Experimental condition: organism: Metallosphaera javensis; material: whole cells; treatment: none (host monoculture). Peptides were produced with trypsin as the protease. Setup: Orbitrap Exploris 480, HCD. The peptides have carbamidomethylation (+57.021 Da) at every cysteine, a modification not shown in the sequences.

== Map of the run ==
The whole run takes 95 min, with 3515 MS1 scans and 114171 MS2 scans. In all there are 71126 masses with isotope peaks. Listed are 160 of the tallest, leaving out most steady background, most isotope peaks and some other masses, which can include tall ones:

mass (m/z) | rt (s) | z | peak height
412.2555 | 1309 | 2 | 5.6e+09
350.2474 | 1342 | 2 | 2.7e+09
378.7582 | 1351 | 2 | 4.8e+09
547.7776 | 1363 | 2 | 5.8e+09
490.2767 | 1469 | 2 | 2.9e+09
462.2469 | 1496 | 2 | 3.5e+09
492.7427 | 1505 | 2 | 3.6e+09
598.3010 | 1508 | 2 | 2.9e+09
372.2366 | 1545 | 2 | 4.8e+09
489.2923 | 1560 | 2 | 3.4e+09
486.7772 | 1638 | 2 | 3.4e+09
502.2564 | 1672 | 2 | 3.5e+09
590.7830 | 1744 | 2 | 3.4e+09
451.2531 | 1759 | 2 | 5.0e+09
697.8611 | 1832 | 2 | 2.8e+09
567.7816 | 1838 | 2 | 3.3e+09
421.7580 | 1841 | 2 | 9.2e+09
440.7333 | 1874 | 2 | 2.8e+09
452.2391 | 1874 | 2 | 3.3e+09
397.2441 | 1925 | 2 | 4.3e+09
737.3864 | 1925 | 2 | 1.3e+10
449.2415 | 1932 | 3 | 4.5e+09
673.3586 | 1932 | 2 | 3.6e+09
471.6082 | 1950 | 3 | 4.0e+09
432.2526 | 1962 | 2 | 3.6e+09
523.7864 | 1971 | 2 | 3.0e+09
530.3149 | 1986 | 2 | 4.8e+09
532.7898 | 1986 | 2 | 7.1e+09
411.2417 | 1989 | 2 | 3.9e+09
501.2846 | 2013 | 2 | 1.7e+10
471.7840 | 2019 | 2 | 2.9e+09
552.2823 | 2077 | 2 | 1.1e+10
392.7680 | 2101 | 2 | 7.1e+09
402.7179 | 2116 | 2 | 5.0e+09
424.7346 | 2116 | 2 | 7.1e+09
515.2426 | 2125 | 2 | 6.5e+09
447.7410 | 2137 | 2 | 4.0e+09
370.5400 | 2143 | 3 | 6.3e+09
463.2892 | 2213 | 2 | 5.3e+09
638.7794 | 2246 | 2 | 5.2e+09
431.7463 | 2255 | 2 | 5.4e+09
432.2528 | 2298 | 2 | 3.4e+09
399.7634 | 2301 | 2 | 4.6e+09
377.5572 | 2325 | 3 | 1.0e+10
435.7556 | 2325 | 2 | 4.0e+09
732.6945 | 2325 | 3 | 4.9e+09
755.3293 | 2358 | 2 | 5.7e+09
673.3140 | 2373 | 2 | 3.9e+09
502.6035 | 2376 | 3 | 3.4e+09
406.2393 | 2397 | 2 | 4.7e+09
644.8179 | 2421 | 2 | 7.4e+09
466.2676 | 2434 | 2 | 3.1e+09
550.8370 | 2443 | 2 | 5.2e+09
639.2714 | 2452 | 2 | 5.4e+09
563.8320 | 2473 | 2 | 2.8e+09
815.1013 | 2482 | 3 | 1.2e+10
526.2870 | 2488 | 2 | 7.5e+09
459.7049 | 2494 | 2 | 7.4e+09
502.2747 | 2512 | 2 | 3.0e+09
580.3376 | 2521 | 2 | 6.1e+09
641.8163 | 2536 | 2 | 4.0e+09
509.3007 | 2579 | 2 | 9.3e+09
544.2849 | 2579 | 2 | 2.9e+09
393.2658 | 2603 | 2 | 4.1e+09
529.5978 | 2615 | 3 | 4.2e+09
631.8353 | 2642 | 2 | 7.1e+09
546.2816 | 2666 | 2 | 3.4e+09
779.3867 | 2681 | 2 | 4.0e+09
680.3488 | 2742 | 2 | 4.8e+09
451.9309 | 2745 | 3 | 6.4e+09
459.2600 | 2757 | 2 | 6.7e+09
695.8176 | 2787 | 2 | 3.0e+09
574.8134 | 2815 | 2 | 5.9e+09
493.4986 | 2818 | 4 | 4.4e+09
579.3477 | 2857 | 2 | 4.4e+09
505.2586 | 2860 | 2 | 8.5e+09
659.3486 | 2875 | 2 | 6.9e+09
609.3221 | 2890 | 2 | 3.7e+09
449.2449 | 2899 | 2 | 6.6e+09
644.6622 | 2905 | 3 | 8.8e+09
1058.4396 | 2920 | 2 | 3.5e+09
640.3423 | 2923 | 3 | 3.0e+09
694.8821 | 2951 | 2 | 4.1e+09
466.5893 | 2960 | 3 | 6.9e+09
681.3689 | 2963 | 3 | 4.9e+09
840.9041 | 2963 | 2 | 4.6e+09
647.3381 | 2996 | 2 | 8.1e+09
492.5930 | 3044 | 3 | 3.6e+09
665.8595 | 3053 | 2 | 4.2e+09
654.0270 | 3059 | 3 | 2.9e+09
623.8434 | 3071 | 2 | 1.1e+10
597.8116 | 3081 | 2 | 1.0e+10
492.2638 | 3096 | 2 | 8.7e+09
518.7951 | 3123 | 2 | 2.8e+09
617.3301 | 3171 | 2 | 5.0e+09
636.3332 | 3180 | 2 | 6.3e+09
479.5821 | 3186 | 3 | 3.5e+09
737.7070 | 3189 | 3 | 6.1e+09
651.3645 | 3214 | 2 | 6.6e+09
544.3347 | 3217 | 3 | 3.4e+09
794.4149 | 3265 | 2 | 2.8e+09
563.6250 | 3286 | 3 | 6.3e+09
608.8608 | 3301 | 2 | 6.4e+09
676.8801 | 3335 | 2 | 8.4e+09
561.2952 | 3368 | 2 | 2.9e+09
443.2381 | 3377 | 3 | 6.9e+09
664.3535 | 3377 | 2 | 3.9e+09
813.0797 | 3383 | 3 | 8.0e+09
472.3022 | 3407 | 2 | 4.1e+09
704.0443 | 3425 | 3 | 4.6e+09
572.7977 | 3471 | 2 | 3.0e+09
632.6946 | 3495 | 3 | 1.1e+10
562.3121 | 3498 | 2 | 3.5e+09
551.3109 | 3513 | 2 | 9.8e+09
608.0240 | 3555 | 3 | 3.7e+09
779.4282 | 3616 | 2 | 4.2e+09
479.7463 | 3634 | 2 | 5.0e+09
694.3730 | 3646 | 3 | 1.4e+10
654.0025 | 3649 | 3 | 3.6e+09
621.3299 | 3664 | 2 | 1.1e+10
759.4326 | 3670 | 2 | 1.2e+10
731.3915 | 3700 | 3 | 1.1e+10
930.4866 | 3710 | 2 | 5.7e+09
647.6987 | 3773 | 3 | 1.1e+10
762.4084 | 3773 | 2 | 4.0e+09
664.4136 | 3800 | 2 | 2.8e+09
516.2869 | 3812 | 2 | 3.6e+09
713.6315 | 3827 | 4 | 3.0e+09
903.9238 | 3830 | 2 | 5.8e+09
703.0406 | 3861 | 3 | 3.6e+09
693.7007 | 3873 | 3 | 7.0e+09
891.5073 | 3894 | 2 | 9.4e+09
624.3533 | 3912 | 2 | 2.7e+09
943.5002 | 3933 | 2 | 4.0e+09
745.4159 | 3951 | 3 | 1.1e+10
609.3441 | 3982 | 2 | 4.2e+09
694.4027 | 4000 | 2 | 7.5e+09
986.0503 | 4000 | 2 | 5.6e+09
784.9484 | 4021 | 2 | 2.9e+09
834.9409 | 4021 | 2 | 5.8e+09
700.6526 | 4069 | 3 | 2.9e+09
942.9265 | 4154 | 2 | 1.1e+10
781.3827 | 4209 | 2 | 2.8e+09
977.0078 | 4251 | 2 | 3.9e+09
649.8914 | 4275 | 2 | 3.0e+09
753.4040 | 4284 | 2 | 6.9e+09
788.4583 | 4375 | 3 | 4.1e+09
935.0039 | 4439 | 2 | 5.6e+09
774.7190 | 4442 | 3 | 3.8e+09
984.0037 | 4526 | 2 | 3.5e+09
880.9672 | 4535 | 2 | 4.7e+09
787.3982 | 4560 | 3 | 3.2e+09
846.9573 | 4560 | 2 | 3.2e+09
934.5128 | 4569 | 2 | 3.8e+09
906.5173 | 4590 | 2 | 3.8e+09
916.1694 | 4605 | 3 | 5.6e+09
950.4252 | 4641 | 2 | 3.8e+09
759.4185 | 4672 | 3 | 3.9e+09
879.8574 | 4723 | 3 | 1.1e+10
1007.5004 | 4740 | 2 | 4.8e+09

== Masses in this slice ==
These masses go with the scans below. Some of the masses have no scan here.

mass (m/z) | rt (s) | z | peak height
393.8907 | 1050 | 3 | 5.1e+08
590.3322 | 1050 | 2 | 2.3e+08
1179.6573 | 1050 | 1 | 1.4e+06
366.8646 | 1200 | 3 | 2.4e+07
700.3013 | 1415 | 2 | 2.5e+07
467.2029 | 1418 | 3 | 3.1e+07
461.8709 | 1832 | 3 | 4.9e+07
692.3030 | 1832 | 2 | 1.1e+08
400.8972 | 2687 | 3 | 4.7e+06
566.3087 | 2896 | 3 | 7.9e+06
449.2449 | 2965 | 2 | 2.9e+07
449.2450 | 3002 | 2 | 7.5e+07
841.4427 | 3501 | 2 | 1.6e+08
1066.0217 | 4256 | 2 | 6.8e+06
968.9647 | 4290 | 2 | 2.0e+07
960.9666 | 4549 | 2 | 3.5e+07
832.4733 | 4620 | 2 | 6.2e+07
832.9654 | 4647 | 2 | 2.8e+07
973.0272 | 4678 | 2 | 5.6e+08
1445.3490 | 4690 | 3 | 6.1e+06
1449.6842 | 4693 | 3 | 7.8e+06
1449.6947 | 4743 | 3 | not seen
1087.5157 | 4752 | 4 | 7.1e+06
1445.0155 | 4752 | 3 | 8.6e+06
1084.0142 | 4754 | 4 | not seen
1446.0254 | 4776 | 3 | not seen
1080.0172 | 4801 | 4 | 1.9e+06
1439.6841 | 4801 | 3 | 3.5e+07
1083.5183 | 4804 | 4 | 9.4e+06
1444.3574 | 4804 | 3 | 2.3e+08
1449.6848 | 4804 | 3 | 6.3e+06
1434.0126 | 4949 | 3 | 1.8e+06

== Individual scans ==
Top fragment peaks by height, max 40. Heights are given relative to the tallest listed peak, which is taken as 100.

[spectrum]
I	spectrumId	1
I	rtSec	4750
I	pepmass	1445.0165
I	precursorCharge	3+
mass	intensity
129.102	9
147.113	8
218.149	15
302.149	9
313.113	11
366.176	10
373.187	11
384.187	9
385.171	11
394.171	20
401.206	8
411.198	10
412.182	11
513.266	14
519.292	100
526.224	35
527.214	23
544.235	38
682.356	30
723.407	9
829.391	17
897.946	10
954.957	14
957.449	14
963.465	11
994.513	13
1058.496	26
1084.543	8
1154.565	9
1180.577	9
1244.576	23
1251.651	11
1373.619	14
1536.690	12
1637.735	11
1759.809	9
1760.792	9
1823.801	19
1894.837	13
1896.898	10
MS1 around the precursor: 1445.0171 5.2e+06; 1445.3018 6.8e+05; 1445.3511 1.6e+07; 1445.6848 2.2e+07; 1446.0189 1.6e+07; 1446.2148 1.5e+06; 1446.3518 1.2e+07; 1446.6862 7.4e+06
Fragment ions:
  147.113 y1
  218.149 y2
  519.292 y5
  682.356 y6
  829.391 y7
  957.449 y8
  1058.496 y9
  1244.576 y10
  1373.619 y11
  1536.690 y12
  1637.735 y13
  1823.801 y15
  1894.837 y16
  544.235 b6
  897.946 b18(2+)
  963.465 b19(2+)
  129.102 y1-H2O
  1180.577 y10-CH4SO
  313.113 b4-NH3
  411.198 b5-H2O
  412.182 b5-NH3
  526.224 b6-H2O
  527.214 b6-NH3
  954.957 b19-NH3(2+)
  1154.565 b23-H2O(2+)
  302.149 int(PGF)
  373.187 int(PGFA)
  385.171 int(DPAT)
  513.266 int(PATDK)
Best match: QGGSVDPATDKPIGTIEQMLESAIAGETYEWTQM[Oxidation]YPGFAK (prob. 0.90)

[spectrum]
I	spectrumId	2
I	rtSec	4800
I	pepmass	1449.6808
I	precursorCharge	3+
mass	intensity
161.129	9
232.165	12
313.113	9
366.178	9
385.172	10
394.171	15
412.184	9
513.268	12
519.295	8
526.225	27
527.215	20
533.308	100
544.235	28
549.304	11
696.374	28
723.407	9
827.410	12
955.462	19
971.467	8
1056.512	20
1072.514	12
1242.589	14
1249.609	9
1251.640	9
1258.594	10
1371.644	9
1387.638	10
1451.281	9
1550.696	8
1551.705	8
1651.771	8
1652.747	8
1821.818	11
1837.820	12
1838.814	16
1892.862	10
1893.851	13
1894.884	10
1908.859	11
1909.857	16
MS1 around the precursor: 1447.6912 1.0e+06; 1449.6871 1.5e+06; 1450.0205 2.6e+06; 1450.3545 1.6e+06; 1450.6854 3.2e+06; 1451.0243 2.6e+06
Fragment ions: -
Best match: unassigned

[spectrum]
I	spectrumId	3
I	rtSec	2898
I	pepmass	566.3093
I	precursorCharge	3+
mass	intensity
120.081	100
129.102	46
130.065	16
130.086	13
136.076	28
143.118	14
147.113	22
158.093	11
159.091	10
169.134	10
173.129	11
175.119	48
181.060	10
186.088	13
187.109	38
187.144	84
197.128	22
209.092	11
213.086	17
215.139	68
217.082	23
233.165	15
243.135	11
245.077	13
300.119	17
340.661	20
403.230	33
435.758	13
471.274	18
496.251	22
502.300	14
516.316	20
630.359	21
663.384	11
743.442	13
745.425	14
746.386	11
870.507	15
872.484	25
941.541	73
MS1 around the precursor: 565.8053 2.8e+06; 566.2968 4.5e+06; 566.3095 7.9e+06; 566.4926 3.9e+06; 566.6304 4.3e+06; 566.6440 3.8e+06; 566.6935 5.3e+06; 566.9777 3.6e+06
Fragment ions:
  147.113 y1
  745.425 y6
  941.541 y8
  471.274 y8(2+)
  215.139 b2
  129.102 y1-H2O
  130.086 y1-NH3
  197.128 b2-H2O
  187.144 a2
  300.119 int(PDS)
Best match: TLEPDSLPVELAERK (prob. 0.80)

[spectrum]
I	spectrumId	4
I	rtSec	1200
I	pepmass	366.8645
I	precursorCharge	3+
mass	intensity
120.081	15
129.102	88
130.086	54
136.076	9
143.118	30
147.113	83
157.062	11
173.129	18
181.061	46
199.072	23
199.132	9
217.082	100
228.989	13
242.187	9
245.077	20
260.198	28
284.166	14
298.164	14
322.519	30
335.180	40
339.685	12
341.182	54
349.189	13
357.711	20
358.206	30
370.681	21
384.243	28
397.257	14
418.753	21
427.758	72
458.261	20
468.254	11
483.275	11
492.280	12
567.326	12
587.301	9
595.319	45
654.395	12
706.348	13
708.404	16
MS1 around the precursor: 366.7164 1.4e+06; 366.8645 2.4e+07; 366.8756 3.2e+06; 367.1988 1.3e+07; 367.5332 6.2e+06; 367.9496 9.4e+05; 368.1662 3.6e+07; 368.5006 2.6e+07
Fragment ions:
  147.113 y1
  260.198 y2
  397.257 y3
  199.132 y3(2+)
  654.395 y5
  384.243 y6(2+)
  427.758 y7(2+)
  492.280 y8(2+)
  245.077 b2
  587.301 b5
  129.102 y1-H2O
  130.086 y1-NH3
  242.187 y2-H2O
  418.753 y7-H2O(2+)
  483.275 y8-H2O(2+)
  217.082 a2
  458.261 int(SLK[Methyl]D)
Best match: DESLK[Methyl]DHLK (prob. 0.60) / DESLKD[Methyl]HLK (prob. 0.25)

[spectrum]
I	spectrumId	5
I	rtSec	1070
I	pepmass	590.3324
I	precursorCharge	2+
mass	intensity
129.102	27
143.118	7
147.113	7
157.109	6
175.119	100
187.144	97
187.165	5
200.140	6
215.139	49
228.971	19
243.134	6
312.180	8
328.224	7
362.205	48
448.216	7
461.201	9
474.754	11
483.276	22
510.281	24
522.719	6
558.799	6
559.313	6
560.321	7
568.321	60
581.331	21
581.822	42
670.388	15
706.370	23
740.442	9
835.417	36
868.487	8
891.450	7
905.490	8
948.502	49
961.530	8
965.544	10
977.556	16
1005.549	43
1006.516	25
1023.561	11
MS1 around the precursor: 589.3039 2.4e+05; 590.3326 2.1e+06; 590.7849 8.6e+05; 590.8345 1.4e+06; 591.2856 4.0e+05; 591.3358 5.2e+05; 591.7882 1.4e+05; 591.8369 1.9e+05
Fragment ions:
  175.119 y1
  312.180 y2
  510.281 y4
  362.205 y6(2+)
  965.544 y8
  483.276 y8(2+)
  215.139 b2
  328.224 b3
  670.388 b6
  868.487 b8
  1005.549 b9
  157.109 y1-H2O
  706.370 y6-NH3
  835.417 y7-NH3
  948.502 y8-NH3
  474.754 y8-NH3(2+)
  187.144 a2
  977.556 a9
  581.331 parent-H2O(2+)
  581.822 parent-NH3(2+)
  243.134 int(IE)
Best match: TIIEGRPTHR (prob. 0.99)

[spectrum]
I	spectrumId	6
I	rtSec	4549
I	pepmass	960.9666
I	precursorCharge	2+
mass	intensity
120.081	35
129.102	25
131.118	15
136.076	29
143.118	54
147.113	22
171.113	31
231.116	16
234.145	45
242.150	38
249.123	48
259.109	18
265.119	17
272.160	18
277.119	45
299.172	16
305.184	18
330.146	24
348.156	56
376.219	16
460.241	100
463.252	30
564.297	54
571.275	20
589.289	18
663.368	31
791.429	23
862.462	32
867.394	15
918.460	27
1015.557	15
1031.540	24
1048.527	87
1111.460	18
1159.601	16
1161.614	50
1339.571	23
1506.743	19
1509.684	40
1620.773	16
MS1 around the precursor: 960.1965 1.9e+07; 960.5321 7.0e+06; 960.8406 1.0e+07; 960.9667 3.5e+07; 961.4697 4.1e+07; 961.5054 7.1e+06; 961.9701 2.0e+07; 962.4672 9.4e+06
Fragment ions:
  147.113 y1
  234.145 y2
  460.241 y4
  589.289 y5
  867.394 y7
  1111.460 y9
  1339.571 y11
  1509.684 y13
  171.113 b2
  129.102 y1-H2O
  571.275 y5-H2O
  143.118 a2
  299.172 int(LQG)
  120.081 immonium F
Best match: GILQGLN[Deamidated]LDEFMEPESK (prob. 0.95)

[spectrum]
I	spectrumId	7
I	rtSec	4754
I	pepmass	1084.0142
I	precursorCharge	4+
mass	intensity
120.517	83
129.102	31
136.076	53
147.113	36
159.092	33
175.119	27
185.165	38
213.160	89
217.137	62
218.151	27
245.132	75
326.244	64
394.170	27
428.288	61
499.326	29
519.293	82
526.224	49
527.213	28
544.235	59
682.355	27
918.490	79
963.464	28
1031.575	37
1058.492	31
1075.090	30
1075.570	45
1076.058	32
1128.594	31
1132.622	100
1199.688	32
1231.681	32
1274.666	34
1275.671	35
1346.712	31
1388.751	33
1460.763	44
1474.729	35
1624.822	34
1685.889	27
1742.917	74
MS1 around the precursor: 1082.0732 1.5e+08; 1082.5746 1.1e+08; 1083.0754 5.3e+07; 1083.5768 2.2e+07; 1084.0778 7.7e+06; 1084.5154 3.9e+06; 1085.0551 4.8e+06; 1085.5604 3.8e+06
Same neutral mass as scan 1, at another charge and at about the same time. Recurring here: scan 1's b6, b19(2+), y1, y2, y5, y6 and y9.
Fragment ions:
  147.113 y1
  218.151 y2
  519.293 y5
  682.355 y6
  1058.492 y9
  544.235 b6
  963.464 b19(2+)
  129.102 y1-H2O
  526.224 b6-H2O
  527.213 b6-NH3
  136.076 immonium Y
  159.092 immonium W
Best match: QGGSVDPATDKPIGTIEQMLESAIAGETYEWTQM[Oxidation]YPGFAK (prob. 0.60)
Another precursor seems to contribute: MLIDSFNDVTITNDGATIVK [z=2] - b2 245.132, y9 918.490, y10 1031.575, y11 1132.622, y12 1231.681, y13 1346.712, y14 1460.763

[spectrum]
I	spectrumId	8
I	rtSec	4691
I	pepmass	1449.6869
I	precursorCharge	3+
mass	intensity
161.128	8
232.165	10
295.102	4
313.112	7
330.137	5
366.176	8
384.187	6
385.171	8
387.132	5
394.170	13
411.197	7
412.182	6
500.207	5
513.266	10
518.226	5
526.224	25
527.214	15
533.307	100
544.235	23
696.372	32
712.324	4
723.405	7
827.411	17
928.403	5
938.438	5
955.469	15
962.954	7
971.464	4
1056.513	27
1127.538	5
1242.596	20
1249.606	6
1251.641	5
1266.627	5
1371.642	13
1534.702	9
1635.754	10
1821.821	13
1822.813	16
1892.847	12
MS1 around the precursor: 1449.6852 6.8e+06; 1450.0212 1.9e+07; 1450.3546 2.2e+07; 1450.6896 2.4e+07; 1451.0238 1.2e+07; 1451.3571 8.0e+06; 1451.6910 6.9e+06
Fragment ions: -
Best match: no confident match

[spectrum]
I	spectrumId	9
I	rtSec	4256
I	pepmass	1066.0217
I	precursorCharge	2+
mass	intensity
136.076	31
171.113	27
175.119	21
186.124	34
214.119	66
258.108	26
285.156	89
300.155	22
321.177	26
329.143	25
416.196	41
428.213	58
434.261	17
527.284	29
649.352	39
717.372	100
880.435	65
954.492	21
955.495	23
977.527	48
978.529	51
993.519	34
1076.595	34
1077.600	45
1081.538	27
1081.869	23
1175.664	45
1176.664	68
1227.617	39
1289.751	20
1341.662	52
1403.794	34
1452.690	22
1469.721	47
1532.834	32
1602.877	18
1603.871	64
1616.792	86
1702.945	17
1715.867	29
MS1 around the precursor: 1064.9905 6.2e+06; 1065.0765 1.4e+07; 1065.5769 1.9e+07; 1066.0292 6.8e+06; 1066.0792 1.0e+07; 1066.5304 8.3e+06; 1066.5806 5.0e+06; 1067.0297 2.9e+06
Fragment ions:
  175.119 y1
  717.372 y6
  880.435 y7
  993.519 y8
  1227.617 y10
  1341.662 y11
  1469.721 y12
  1616.792 y13
  1715.867 y14
  214.119 b2
  285.156 b3
  416.196 b4
  1452.690 y12-NH3
  186.124 a2
  171.113 int(VA)
  136.076 immonium Y
Best match: NVAMVFQNYALYPNMTVR (prob. 0.99)

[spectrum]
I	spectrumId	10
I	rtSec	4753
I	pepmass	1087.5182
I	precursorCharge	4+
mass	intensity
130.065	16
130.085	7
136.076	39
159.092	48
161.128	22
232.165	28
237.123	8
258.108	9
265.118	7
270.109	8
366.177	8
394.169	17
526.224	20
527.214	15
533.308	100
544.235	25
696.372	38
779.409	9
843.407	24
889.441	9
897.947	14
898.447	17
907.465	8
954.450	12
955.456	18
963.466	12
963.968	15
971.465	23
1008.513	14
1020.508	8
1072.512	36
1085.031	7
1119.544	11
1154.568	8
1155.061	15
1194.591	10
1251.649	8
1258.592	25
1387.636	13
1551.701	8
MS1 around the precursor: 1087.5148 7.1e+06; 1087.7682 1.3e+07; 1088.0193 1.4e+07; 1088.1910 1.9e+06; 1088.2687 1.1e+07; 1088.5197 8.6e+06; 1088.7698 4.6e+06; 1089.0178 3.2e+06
Fragment ions: -
Best match: no confident match

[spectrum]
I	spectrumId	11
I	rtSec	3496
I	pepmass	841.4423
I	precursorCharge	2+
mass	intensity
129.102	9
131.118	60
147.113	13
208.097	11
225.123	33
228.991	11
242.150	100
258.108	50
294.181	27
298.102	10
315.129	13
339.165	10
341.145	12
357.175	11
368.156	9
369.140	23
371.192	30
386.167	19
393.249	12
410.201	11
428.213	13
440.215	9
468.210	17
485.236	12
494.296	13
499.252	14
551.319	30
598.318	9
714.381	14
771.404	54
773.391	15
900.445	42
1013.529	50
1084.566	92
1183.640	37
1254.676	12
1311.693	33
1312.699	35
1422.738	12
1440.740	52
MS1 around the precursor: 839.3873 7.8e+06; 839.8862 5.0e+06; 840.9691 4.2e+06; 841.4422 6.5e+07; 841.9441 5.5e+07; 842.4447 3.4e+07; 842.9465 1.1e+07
Fragment ions:
  147.113 y1
  294.181 y2
  393.249 y3
  494.296 y4
  551.319 y5
  714.381 y6
  771.404 y7
  900.445 y8
  1013.529 y9
  1084.566 y10
  1183.640 y11
  1254.676 y12
  1311.693 y13
  1440.740 y14
  242.150 b2
  371.192 b3
  428.213 b4
  499.252 b5
  598.318 b6
  129.102 y1-H2O
  1422.738 y14-H2O
  225.123 b2-NH3
  410.201 b4-H2O
  258.108 int(QE)
  315.129 int(QEG)
  357.175 int(EGAV)
  386.167 int(QEGA)
  1312.699 y13 13C
Best match: IQEGAVALEGYGTVFK (prob. 0.99)

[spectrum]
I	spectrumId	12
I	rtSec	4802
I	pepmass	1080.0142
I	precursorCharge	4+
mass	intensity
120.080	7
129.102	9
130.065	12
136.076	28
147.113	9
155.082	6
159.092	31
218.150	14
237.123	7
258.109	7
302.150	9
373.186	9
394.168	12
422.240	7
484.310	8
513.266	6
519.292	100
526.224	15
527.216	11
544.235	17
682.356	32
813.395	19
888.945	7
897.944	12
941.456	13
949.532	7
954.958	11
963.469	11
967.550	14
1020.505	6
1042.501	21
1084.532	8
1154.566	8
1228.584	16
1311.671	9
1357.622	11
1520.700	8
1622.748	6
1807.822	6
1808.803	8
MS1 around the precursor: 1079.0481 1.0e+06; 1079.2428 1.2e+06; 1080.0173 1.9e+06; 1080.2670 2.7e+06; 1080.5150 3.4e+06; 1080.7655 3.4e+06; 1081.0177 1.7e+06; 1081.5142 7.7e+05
Compared with scan 1, the neutral mass is about 16.00 Da lighter. The peaks in common include scan 1's b6, b18(2+), b19(2+), y1, y2, y5 and y6. Moved by the same mass: that scan's y7 to 813.395, y8 to 941.456, y9 to 1042.501, y10 to 1228.584, y11 to 1357.622.
Fragment ions:
  147.113 y1
  218.150 y2
  422.240 y4
  519.292 y5
  682.356 y6
  813.395 y7
  941.456 y8
  1042.501 y9
  1228.584 y10
  1357.622 y11
  1520.700 y12
  544.235 b6
  897.944 b18(2+)
  963.469 b19(2+)
  1084.532 b21(2+)
  129.102 y1-H2O
  526.224 b6-H2O
  888.945 b18-H2O(2+)
  954.958 b19-NH3(2+)
  1154.566 b23-H2O(2+)
  155.082 int(PG)
  258.109 int(EQ)
  302.150 int(PGF)
  373.186 int(PGFA)
  513.266 int(PATDK)
  120.080 immonium F
  136.076 immonium Y
  159.092 immonium W
Best match: QGGSVDPATDKPIGTIEQMLESAIAGETYEWTQMYPGFAK (prob. 0.90)

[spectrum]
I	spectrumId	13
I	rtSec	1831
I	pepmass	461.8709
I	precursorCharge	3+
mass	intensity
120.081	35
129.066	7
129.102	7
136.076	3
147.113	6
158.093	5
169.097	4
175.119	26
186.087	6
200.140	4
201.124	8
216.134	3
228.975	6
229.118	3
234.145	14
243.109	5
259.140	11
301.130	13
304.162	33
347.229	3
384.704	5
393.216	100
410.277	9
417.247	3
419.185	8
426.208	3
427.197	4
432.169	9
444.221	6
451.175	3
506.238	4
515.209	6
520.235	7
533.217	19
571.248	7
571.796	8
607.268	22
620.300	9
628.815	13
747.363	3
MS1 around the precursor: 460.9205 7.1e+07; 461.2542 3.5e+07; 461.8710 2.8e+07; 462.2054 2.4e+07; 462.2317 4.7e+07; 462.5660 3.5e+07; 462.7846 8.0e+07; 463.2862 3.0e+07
Fragment ions:
  175.119 y1
  304.162 y2
  419.185 y3
  520.235 y4
  607.268 y5
  301.130 b2
  432.169 b3
  533.217 b4
  158.093 y1-NH3
  515.209 b4-H2O
  120.081 immonium F
  136.076 immonium Y
Best match: YHMTPFSTDER (prob. 0.99)

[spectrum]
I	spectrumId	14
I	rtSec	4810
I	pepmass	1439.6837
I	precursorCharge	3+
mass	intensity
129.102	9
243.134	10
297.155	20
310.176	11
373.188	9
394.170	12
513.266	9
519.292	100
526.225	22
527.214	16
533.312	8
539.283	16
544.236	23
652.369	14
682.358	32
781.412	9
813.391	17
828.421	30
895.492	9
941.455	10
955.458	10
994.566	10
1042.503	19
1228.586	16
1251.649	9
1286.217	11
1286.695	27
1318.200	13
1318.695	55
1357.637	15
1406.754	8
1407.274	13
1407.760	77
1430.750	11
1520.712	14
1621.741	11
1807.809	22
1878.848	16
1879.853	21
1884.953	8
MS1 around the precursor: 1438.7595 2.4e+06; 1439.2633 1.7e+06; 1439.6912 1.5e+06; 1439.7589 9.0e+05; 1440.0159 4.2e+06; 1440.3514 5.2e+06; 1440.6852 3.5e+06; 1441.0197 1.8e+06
The same neutral mass as scan 12, in a different charge state and at about the same time. The peaks in common include that scan's y5, y6, y7, y8, y9, y10, y11 and y12.
Fragment ions:
  519.292 y5
  682.358 y6
  813.391 y7
  941.455 y8
  1042.503 y9
  1228.586 y10
  1357.637 y11
  1520.712 y12
  1621.741 y13
  1807.809 y15
  1878.848 y16
  544.236 b6
  129.102 y1-H2O
  526.225 b6-H2O
  527.214 b6-NH3
  243.134 int(IE)
  373.188 int(PGFA)
  513.266 int(PATDK)
  1879.853 y16 13C
Best match: QGGSVDPATDKPIGTIEQMLESAIAGETYEWTQMYPGFAK (prob. 0.90)

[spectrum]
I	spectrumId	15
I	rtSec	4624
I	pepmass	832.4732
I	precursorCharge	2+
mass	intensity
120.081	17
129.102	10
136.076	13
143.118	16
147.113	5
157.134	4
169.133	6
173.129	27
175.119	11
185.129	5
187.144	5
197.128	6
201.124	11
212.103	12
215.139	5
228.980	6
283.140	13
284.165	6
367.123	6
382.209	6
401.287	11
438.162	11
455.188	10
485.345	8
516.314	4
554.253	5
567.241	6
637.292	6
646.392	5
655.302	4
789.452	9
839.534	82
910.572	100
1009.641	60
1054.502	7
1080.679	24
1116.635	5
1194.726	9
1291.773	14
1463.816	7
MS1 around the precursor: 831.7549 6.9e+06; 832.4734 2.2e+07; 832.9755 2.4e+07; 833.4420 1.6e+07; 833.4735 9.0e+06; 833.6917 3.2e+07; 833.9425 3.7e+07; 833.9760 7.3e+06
Fragment ions:
  175.119 y1
  401.287 y3
  516.314 y4
  839.534 y7
  910.572 y8
  1009.641 y9
  1080.679 y10
  1194.726 y11
  1291.773 y12
  646.392 y12(2+)
  1463.816 y14
  201.124 b2
  655.302 b7
  567.241 b6-NH3
  637.292 b7-H2O
  173.129 a2
  212.103 int(PN)
  283.140 int(PNA)
  382.209 int(PNAV)
Best match: SLDGPNAVAPLLDLIR (prob. 0.99)

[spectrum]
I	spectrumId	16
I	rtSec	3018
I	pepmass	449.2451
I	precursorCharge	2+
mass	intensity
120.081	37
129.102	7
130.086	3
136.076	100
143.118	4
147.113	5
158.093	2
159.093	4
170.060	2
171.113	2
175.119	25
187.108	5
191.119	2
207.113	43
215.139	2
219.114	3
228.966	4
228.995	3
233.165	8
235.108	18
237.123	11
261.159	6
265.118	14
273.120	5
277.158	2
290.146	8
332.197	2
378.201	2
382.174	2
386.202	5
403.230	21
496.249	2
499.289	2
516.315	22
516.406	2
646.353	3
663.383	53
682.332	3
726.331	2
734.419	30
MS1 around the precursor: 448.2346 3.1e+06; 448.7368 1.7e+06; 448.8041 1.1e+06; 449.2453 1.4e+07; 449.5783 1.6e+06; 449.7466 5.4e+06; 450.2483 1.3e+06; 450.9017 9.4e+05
Fragment ions:
  175.119 y1
  290.146 y2
  403.230 y3
  516.315 y4
  663.383 y5
  332.197 y5(2+)
  734.419 y6
  235.108 b2
  382.174 b3
  158.093 y1-NH3
  273.120 y2-NH3
  386.202 y3-NH3
  499.289 y4-NH3
  646.353 y5-NH3
  207.113 a2
  191.119 int(AF-CO)
  219.114 int(AF)
  233.165 int(FL-CO)
  261.159 int(FL)
  120.081 immonium F
  136.076 immonium Y
Best match: YAFLLDR (prob. 0.99)

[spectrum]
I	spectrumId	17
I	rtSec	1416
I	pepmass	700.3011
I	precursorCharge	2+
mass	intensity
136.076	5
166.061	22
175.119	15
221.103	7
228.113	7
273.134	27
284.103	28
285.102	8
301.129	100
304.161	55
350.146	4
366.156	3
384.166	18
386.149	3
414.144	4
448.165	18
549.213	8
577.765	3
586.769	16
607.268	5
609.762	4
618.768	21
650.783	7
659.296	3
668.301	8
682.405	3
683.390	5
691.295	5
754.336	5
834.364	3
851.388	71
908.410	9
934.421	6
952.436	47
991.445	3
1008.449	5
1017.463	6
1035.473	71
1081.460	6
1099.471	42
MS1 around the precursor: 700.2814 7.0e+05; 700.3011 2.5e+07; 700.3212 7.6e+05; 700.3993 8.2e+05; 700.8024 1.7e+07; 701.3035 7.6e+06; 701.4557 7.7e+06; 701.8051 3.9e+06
Relative to scan 13, the neutral mass is about 16.00 Da heavier. Recurring here: that scan's b2, y1, y2 and y5. Shifted by that mass: that scan's b3 to 448.165, b4 to 549.213.
Fragment ions:
  175.119 y1
  304.161 y2
  607.268 y5
  754.336 y6
  851.388 y7
  952.436 y8
  1099.471 y9
  618.768 y10(2+)
  301.129 b2
  448.165 b3
  549.213 b4
  834.364 y7-NH3
  934.421 y8-H2O
  1035.473 y9-CH4SO
  1081.460 y9-H2O
  586.769 y10-CH4SO(2+)
  609.762 y10-H2O(2+)
  384.166 b3-CH4SO
  273.134 a2
  668.301 parent-CH4SO(2+)
  691.295 parent-H2O(2+)
  285.102 int(HM[Oxidation])
  386.149 int(HM[Oxidation]T)
  136.076 immonium Y
Best match: YHM[Oxidation]TPFSTDER (prob. 0.99)

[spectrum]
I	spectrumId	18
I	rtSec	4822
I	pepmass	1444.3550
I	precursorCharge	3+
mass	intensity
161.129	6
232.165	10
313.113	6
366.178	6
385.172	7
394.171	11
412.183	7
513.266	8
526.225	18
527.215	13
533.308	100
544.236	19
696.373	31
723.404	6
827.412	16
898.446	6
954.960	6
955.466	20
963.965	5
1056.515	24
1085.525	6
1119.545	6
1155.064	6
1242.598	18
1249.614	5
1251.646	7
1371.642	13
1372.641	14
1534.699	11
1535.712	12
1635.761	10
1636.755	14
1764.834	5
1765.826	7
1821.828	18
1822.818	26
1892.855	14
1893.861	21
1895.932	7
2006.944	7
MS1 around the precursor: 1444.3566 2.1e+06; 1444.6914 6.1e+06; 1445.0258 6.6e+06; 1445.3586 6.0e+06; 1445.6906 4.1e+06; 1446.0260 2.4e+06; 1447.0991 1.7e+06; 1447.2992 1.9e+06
Fragment ions: -
Best match: unidentified

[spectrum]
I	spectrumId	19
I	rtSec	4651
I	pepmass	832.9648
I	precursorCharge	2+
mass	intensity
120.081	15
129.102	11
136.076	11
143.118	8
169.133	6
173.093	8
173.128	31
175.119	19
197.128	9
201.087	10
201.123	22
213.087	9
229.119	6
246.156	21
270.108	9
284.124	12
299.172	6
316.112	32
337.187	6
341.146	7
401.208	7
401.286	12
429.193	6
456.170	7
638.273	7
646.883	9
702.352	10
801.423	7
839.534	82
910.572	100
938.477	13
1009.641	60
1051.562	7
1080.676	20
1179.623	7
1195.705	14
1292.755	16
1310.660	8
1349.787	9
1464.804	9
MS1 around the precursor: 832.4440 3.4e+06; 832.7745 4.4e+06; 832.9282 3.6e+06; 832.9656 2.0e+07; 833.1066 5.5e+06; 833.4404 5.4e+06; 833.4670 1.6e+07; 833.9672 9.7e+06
Relative to scan 15, the neutral mass is about 0.98 Da heavier. Recurring here: that scan's b2, y1, y3, y7, y8, y9 and y10. Moved by the same mass, divided by the ion's charge: that scan's y11 to 1195.705, y12 to 1292.755, y12(2+) to 646.883, y14 to 1464.804.
Fragment ions:
  175.119 y1
  401.286 y3
  839.534 y7
  910.572 y8
  1009.641 y9
  1080.676 y10
  1195.705 y11
  1292.755 y12
  646.883 y12(2+)
  1349.787 y13
  1464.804 y14
  201.123 b2
  638.273 b7-H2O
  173.128 a2
  213.087 int(PN[Deamidated])
  229.119 int(LD)
  270.108 int(DGP)
  284.124 int(PN[Deamidated]A)
  341.146 int(GPN[Deamidated]A)
Best match: SLDGPN[Deamidated]AVAPLLDLIR (prob. 0.99)

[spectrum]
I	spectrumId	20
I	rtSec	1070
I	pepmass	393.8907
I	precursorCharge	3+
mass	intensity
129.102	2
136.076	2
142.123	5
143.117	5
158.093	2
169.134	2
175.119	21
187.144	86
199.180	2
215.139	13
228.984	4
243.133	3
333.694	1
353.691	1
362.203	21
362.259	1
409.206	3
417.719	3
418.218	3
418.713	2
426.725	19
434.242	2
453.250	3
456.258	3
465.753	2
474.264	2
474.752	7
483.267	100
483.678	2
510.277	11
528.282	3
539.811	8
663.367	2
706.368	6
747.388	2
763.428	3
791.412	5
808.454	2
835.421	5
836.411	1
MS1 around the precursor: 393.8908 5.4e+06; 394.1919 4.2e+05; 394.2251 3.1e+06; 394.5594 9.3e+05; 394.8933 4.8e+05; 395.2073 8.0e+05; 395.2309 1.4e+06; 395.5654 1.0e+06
Same neutral mass as scan 5, in a different charge state and at about the same time. Recurring here: that scan's b2, y1, y4, y6(2+) and y8(2+).
Fragment ions:
  175.119 y1
  510.277 y4
  333.694 y5(2+)
  362.203 y6(2+)
  426.725 y7(2+)
  483.267 y8(2+)
  539.811 y9(2+)
  215.139 b2
  158.093 y1-NH3
  706.368 y6-NH3
  353.691 y6-NH3(2+)
  835.421 y7-NH3
  417.719 y7-H2O(2+)
  474.264 y8-H2O(2+)
  474.752 y8-NH3(2+)
  187.144 a2
  243.133 int(IE)
  456.258 int(IEGR)
  418.218 y7-H2O(2+) 13C
Best match: TIIEGRPTHR (prob. 0.99)

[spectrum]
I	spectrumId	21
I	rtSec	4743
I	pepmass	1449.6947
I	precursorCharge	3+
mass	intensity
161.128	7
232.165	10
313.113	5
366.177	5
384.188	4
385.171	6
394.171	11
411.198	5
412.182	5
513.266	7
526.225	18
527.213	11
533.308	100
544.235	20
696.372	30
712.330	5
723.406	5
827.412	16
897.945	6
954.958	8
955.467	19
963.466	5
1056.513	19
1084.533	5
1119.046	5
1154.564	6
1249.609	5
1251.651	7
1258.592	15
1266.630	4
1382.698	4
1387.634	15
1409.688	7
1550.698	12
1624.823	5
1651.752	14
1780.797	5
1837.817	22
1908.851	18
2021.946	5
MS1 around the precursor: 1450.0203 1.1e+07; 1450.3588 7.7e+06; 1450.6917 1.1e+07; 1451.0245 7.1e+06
Fragment ions: -
Best match: not identified

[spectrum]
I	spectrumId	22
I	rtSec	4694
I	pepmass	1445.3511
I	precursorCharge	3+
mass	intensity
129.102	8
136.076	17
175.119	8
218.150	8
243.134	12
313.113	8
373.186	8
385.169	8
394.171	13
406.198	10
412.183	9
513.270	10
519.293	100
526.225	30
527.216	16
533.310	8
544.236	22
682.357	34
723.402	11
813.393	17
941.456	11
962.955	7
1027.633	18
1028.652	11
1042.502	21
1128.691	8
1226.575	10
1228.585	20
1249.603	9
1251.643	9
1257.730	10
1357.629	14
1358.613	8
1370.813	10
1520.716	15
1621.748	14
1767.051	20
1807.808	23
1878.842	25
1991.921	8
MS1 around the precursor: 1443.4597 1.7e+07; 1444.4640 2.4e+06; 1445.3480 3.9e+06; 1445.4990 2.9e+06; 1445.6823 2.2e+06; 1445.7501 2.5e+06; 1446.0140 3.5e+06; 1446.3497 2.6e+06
Fragment ions:
  218.150 y2
  519.293 y5
  682.357 y6
  813.393 y7
  941.456 y8
  1042.502 y9
  1228.585 y10
  1357.629 y11
  1621.748 y13
  1807.808 y15
  1878.842 y16
  1991.921 y17
  544.236 b6
  129.102 y1-H2O
  313.113 b4-NH3
  412.183 b5-NH3
  526.225 b6-H2O
  527.216 b6-NH3
  1249.603 b13-NH3
  962.955 b19-NH3(2+)
  243.134 int(IE)
  373.186 int(PGFA)
  385.169 int(DPAT)
  513.270 int(PATDK)
  136.076 immonium Y
Best match: QGGSVDPATDKPIGTIEQM[Oxidation]LESAIAGETYEWTQMYPGFAK at M+1 (prob. 0.85)

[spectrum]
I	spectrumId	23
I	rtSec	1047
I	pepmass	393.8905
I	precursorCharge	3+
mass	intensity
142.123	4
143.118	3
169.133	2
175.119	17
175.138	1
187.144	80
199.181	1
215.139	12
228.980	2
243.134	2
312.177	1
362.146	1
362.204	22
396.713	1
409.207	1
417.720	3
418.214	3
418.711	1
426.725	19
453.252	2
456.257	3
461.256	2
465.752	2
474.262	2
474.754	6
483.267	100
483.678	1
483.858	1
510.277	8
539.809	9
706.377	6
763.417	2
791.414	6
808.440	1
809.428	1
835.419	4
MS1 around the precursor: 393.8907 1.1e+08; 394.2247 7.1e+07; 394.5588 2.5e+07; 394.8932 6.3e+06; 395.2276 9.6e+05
Same neutral mass as scan 5, at another charge and at about the same time. The peaks in common include scan 5's b2, y1, y2, y4, y6(2+) and y8(2+).
Fragment ions:
  175.119 y1
  312.177 y2
  510.277 y4
  362.204 y6(2+)
  426.725 y7(2+)
  483.267 y8(2+)
  539.809 y9(2+)
  215.139 b2
  706.377 y6-NH3
  835.419 y7-NH3
  417.720 y7-H2O(2+)
  418.214 y7-NH3(2+)
  474.262 y8-H2O(2+)
  474.754 y8-NH3(2+)
  187.144 a2
  243.134 int(IE)
  456.257 int(IEGR)
Best match: TIIEGRPTHR (prob. 0.99)

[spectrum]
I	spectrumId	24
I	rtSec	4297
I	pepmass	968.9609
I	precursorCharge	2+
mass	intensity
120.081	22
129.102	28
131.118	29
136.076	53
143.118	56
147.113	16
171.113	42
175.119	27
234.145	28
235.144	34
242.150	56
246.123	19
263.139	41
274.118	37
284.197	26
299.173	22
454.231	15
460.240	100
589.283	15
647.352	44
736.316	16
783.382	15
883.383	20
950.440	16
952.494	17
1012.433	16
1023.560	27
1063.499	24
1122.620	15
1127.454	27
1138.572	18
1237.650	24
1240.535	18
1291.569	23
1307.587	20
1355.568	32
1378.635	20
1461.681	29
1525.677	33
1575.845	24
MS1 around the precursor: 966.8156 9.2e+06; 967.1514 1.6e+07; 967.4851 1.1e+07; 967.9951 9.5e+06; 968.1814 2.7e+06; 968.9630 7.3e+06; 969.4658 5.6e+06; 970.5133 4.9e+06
Against scan 6, this peptide measures about 15.99 Da heavier. Recurring here: that scan's b2, y1, y2, y4 and y5. Moved by the same mass: that scan's y7 to 883.383, y9 to 1127.454, y11 to 1355.568, y13 to 1525.677.
Fragment ions:
  147.113 y1
  234.145 y2
  460.240 y4
  589.283 y5
  736.316 y6
  883.383 y7
  1012.433 y8
  1127.454 y9
  1240.535 y10
  1355.568 y11
  1525.677 y13
  171.113 b2
  284.197 b3
  129.102 y1-H2O
  1291.569 y11-CH4SO
  1461.681 y13-CH4SO
  143.118 a2
  242.150 int(LQ)
  299.173 int(LQG)
  120.081 immonium F
Best match: GILQGLN[Deamidated]LDEFM[Oxidation]EPESK (prob. 0.99)

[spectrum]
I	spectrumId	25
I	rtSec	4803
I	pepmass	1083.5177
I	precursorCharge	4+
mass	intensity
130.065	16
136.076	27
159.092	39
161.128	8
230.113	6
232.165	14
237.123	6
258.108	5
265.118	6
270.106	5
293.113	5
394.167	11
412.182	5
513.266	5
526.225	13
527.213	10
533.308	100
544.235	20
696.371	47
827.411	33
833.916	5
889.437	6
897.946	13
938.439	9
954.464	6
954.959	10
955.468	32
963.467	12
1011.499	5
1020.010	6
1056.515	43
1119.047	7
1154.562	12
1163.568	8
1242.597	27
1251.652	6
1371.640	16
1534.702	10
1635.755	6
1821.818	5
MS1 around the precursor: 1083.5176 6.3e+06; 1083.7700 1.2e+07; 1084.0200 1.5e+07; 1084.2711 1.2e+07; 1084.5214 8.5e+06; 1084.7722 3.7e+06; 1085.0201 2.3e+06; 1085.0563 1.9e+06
Fragment ions: -
Best match: no reliable match

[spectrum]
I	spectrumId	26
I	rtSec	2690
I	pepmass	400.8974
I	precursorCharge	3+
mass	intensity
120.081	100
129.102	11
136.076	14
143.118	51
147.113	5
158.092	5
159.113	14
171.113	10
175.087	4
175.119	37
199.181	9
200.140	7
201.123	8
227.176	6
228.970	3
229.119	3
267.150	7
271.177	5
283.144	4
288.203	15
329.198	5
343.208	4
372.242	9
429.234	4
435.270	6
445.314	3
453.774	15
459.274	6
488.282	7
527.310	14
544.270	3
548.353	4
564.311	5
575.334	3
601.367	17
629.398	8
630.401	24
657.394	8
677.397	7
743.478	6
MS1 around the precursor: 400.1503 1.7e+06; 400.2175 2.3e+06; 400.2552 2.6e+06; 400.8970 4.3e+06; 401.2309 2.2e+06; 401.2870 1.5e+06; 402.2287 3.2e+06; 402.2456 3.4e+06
Fragment ions:
  175.119 y1
  288.203 y2
  488.282 y4
  601.367 y5
  743.478 y6
  372.242 y6(2+)
  453.774 y7(2+)
  527.310 y8(2+)
  158.092 y1-NH3
  271.177 y2-NH3
  267.150 a2
  120.081 immonium F
  136.076 immonium Y
Best match: FFYK[Methyl]LAELR (prob. 0.90)

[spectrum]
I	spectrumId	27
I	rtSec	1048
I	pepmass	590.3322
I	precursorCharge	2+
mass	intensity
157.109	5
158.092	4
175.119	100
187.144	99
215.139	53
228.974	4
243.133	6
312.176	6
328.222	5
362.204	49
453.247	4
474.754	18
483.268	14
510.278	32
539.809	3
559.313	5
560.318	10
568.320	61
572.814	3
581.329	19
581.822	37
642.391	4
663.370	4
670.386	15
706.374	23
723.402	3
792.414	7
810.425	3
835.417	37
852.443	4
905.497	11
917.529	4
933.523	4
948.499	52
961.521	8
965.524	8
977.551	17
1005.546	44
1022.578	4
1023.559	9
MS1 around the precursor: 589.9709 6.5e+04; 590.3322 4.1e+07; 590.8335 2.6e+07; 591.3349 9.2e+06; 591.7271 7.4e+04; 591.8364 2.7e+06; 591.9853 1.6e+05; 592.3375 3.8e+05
Same neutral mass as scan 23, at another charge and at about the same time. Recurring here: scan 23's b2, y1, y2, y4, y6(2+), y8(2+) and y9(2+).
Fragment ions:
  175.119 y1
  312.176 y2
  510.278 y4
  723.402 y6
  362.204 y6(2+)
  852.443 y7
  965.524 y8
  483.268 y8(2+)
  539.809 y9(2+)
  215.139 b2
  328.222 b3
  670.386 b6
  1005.546 b9
  157.109 y1-H2O
  158.092 y1-NH3
  706.374 y6-NH3
  835.417 y7-NH3
  948.499 y8-NH3
  474.754 y8-NH3(2+)
  187.144 a2
  642.391 a6
  977.551 a9
  581.329 parent-H2O(2+)
  581.822 parent-NH3(2+)
  243.133 int(IE)
Best match: TIIEGRPTHR (prob. 0.99)

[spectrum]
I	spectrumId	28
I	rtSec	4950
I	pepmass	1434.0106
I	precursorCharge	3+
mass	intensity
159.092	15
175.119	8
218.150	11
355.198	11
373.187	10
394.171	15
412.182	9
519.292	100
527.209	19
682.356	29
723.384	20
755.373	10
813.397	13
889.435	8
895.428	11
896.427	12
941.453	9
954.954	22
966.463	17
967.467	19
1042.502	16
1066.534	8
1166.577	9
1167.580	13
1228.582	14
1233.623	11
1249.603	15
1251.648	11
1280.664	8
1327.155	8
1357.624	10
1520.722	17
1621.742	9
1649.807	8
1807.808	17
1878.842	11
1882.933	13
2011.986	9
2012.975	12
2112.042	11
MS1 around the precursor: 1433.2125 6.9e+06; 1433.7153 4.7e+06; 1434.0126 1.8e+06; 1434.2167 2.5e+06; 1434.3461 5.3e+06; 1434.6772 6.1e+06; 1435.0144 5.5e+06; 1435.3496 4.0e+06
Relative to scan 12, this peptide measures about 17.02 Da lighter. The peaks in common include that scan's y2, y5, y6, y7, y8, y9, y10 and y11. Shifted by that mass, divided by the ion's charge: scan 12's b6 to 527.209, b18(2+) to 889.435, b19(2+) to 954.954.
Fragment ions:
  218.150 y2
  519.292 y5
  682.356 y6
  813.397 y7
  941.453 y8
  1042.502 y9
  1228.582 y10
  1357.624 y11
  1621.742 y13
  1807.808 y15
  1878.842 y16
  412.182 b5
  527.209 b6
  1249.603 b13
  1649.807 b17
  889.435 b18(2+)
  954.954 b19(2+)
  394.171 b5-H2O
  373.187 int(PGFA)
  159.092 immonium W
Best match: [Gln->pyro-Glu]-QGGSVDPATDKPIGTIEQMLESAIAGETYEWTQMYPGFAK (prob. 0.90)

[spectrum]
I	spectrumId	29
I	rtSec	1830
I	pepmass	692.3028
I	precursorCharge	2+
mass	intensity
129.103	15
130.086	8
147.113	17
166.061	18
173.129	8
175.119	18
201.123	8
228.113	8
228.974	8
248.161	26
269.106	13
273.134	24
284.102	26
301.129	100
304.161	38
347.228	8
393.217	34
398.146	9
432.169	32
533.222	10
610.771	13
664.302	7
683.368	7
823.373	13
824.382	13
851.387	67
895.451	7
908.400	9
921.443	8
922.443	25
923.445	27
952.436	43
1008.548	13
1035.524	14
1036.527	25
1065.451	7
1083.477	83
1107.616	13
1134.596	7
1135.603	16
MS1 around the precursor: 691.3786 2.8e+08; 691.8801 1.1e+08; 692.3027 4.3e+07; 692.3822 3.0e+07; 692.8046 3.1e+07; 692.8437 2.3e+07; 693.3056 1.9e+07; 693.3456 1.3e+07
The same neutral mass as scan 13, at another charge and at about the same time. Recurring here: that scan's b2, b3, b4, y1 and y2.
Fragment ions:
  175.119 y1
  304.161 y2
  851.387 y7
  952.436 y8
  1083.477 y9
  610.771 y10(2+)
  301.129 b2
  432.169 b3
  533.222 b4
  273.134 a2
  269.106 int(HM)
Best match: YHMTPFSTDER (prob. 0.99)

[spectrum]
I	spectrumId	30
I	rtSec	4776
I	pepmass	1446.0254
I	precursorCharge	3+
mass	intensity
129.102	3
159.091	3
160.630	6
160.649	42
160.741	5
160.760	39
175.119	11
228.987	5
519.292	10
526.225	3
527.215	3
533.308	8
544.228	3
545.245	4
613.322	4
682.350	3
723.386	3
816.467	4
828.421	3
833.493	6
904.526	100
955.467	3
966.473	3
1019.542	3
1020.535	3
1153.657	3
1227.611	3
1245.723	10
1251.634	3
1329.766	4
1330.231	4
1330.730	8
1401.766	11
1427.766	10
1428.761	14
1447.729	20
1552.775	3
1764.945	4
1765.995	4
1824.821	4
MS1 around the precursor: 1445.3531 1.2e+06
Fragment ions:
  519.292 y5
  682.350 y6
  544.228 b6
  129.102 y1-H2O
  526.225 b6-H2O
  527.215 b6-NH3
  159.091 immonium W
Best match: QGGSVDPATDKPIGTIEQMLESAIAGETYEWTQM[Oxidation]YPGFAK at M+3 (prob. 0.35) / QGGSVDPATDKPIGTIEQM[Oxidation]LESAIAGETYEWTQMYPGFAK at M+3 (prob. 0.15) / QGGSVDPATDKPIGTIEQMLESAIAGETYEW[Oxidation]TQMYPGFAK at M+3 (prob. 0.05)

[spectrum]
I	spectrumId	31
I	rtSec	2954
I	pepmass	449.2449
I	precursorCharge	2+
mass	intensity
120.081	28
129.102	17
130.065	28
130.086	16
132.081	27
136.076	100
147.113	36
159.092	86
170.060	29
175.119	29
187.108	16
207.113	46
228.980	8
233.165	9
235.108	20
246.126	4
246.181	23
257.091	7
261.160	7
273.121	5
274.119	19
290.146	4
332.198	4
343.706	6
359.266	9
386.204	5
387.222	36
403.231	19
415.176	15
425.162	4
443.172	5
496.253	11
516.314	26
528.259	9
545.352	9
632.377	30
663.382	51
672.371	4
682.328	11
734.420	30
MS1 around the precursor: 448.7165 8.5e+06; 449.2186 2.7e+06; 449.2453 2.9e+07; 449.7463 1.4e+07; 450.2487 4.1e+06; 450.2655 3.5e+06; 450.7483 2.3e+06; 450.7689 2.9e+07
The same precursor as scan 16. Recurring here: scan 16's b2, y1, y2, y3, y4, y5, y5(2+) and y6.
Fragment ions:
  175.119 y1
  290.146 y2
  403.231 y3
  516.314 y4
  663.382 y5
  332.198 y5(2+)
  734.420 y6
  235.108 b2
  273.121 y2-NH3
  386.204 y3-NH3
  207.113 a2
  233.165 int(FL-CO)
  261.160 int(FL)
  120.081 immonium F
  136.076 immonium Y
Best match: YAFLLDR (prob. 0.99)

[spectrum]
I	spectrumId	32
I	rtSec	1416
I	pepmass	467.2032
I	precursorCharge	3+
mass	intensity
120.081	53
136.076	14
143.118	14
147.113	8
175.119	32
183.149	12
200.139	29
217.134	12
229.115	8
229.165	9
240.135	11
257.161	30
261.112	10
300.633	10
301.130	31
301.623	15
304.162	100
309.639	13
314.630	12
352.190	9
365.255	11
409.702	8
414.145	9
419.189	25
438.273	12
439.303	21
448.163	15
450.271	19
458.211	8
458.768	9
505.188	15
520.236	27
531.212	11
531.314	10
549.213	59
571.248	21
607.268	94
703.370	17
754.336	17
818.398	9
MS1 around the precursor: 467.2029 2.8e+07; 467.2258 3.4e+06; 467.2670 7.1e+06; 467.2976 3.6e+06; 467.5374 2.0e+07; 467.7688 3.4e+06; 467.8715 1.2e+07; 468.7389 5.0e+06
The same neutral mass as scan 17, in a different charge state and at about the same time. Recurring here: that scan's b2, b3, b4, y1, y2, y5 and y6.
Fragment ions:
  175.119 y1
  304.162 y2
  419.189 y3
  520.236 y4
  607.268 y5
  754.336 y6
  301.130 b2
  448.163 b3
  549.213 b4
  314.630 b5-H2O(2+)
  120.081 immonium F
  136.076 immonium Y
Best match: YHM[Oxidation]TPFSTDER (prob. 0.99)

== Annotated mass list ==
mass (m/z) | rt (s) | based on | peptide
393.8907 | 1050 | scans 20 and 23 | TIIEGRPTHR
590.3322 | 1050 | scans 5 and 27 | TIIEGRPTHR
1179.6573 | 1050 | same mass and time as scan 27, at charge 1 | TIIEGRPTHR
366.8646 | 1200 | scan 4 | DESLK[Methyl]DHLK (site uncertain)
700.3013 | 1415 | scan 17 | YHM[Oxidation]TPFSTDER
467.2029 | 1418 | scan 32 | YHM[Oxidation]TPFSTDER
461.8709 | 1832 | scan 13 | YHMTPFSTDER
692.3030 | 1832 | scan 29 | YHMTPFSTDER
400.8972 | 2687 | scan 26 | FFYK[Methyl]LAELR
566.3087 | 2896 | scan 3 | TLEPDSLPVELAERK (uncertain)
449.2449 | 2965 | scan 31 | YAFLLDR
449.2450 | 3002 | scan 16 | YAFLLDR
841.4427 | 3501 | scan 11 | IQEGAVALEGYGTVFK
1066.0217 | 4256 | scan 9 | NVAMVFQNYALYPNMTVR
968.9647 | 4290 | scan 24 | GILQGLN[Deamidated]LDEFM[Oxidation]EPESK
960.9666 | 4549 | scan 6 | GILQGLN[Deamidated]LDEFMEPESK
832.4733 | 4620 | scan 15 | SLDGPNAVAPLLDLIR
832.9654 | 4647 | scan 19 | SLDGPN[Deamidated]AVAPLLDLIR
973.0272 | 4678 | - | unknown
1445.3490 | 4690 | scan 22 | QGGSVDPATDKPIGTIEQM[Oxidation]LESAIAGETYEWTQMYPGFAK at M+1
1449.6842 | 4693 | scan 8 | unknown
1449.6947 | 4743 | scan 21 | unknown
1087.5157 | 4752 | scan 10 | unknown
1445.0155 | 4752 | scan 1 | QGGSVDPATDKPIGTIEQMLESAIAGETYEWTQM[Oxidation]YPGFAK
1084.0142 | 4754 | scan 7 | QGGSVDPATDKPIGTIEQMLESAIAGETYEWTQM[Oxidation]YPGFAK (uncertain)
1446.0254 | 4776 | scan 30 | QGGSVDPATDKPIGTIEQMLESAIAGETYEWTQM[Oxidation]YPGFAK at M+3 (only a guess)
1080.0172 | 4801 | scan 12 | QGGSVDPATDKPIGTIEQMLESAIAGETYEWTQMYPGFAK
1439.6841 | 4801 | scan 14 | QGGSVDPATDKPIGTIEQMLESAIAGETYEWTQMYPGFAK
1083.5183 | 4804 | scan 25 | unknown
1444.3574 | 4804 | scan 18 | unknown
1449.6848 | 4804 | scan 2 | unknown
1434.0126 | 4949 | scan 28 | [Gln->pyro-Glu]-QGGSVDPATDKPIGTIEQMLESAIAGETYEWTQMYPGFAK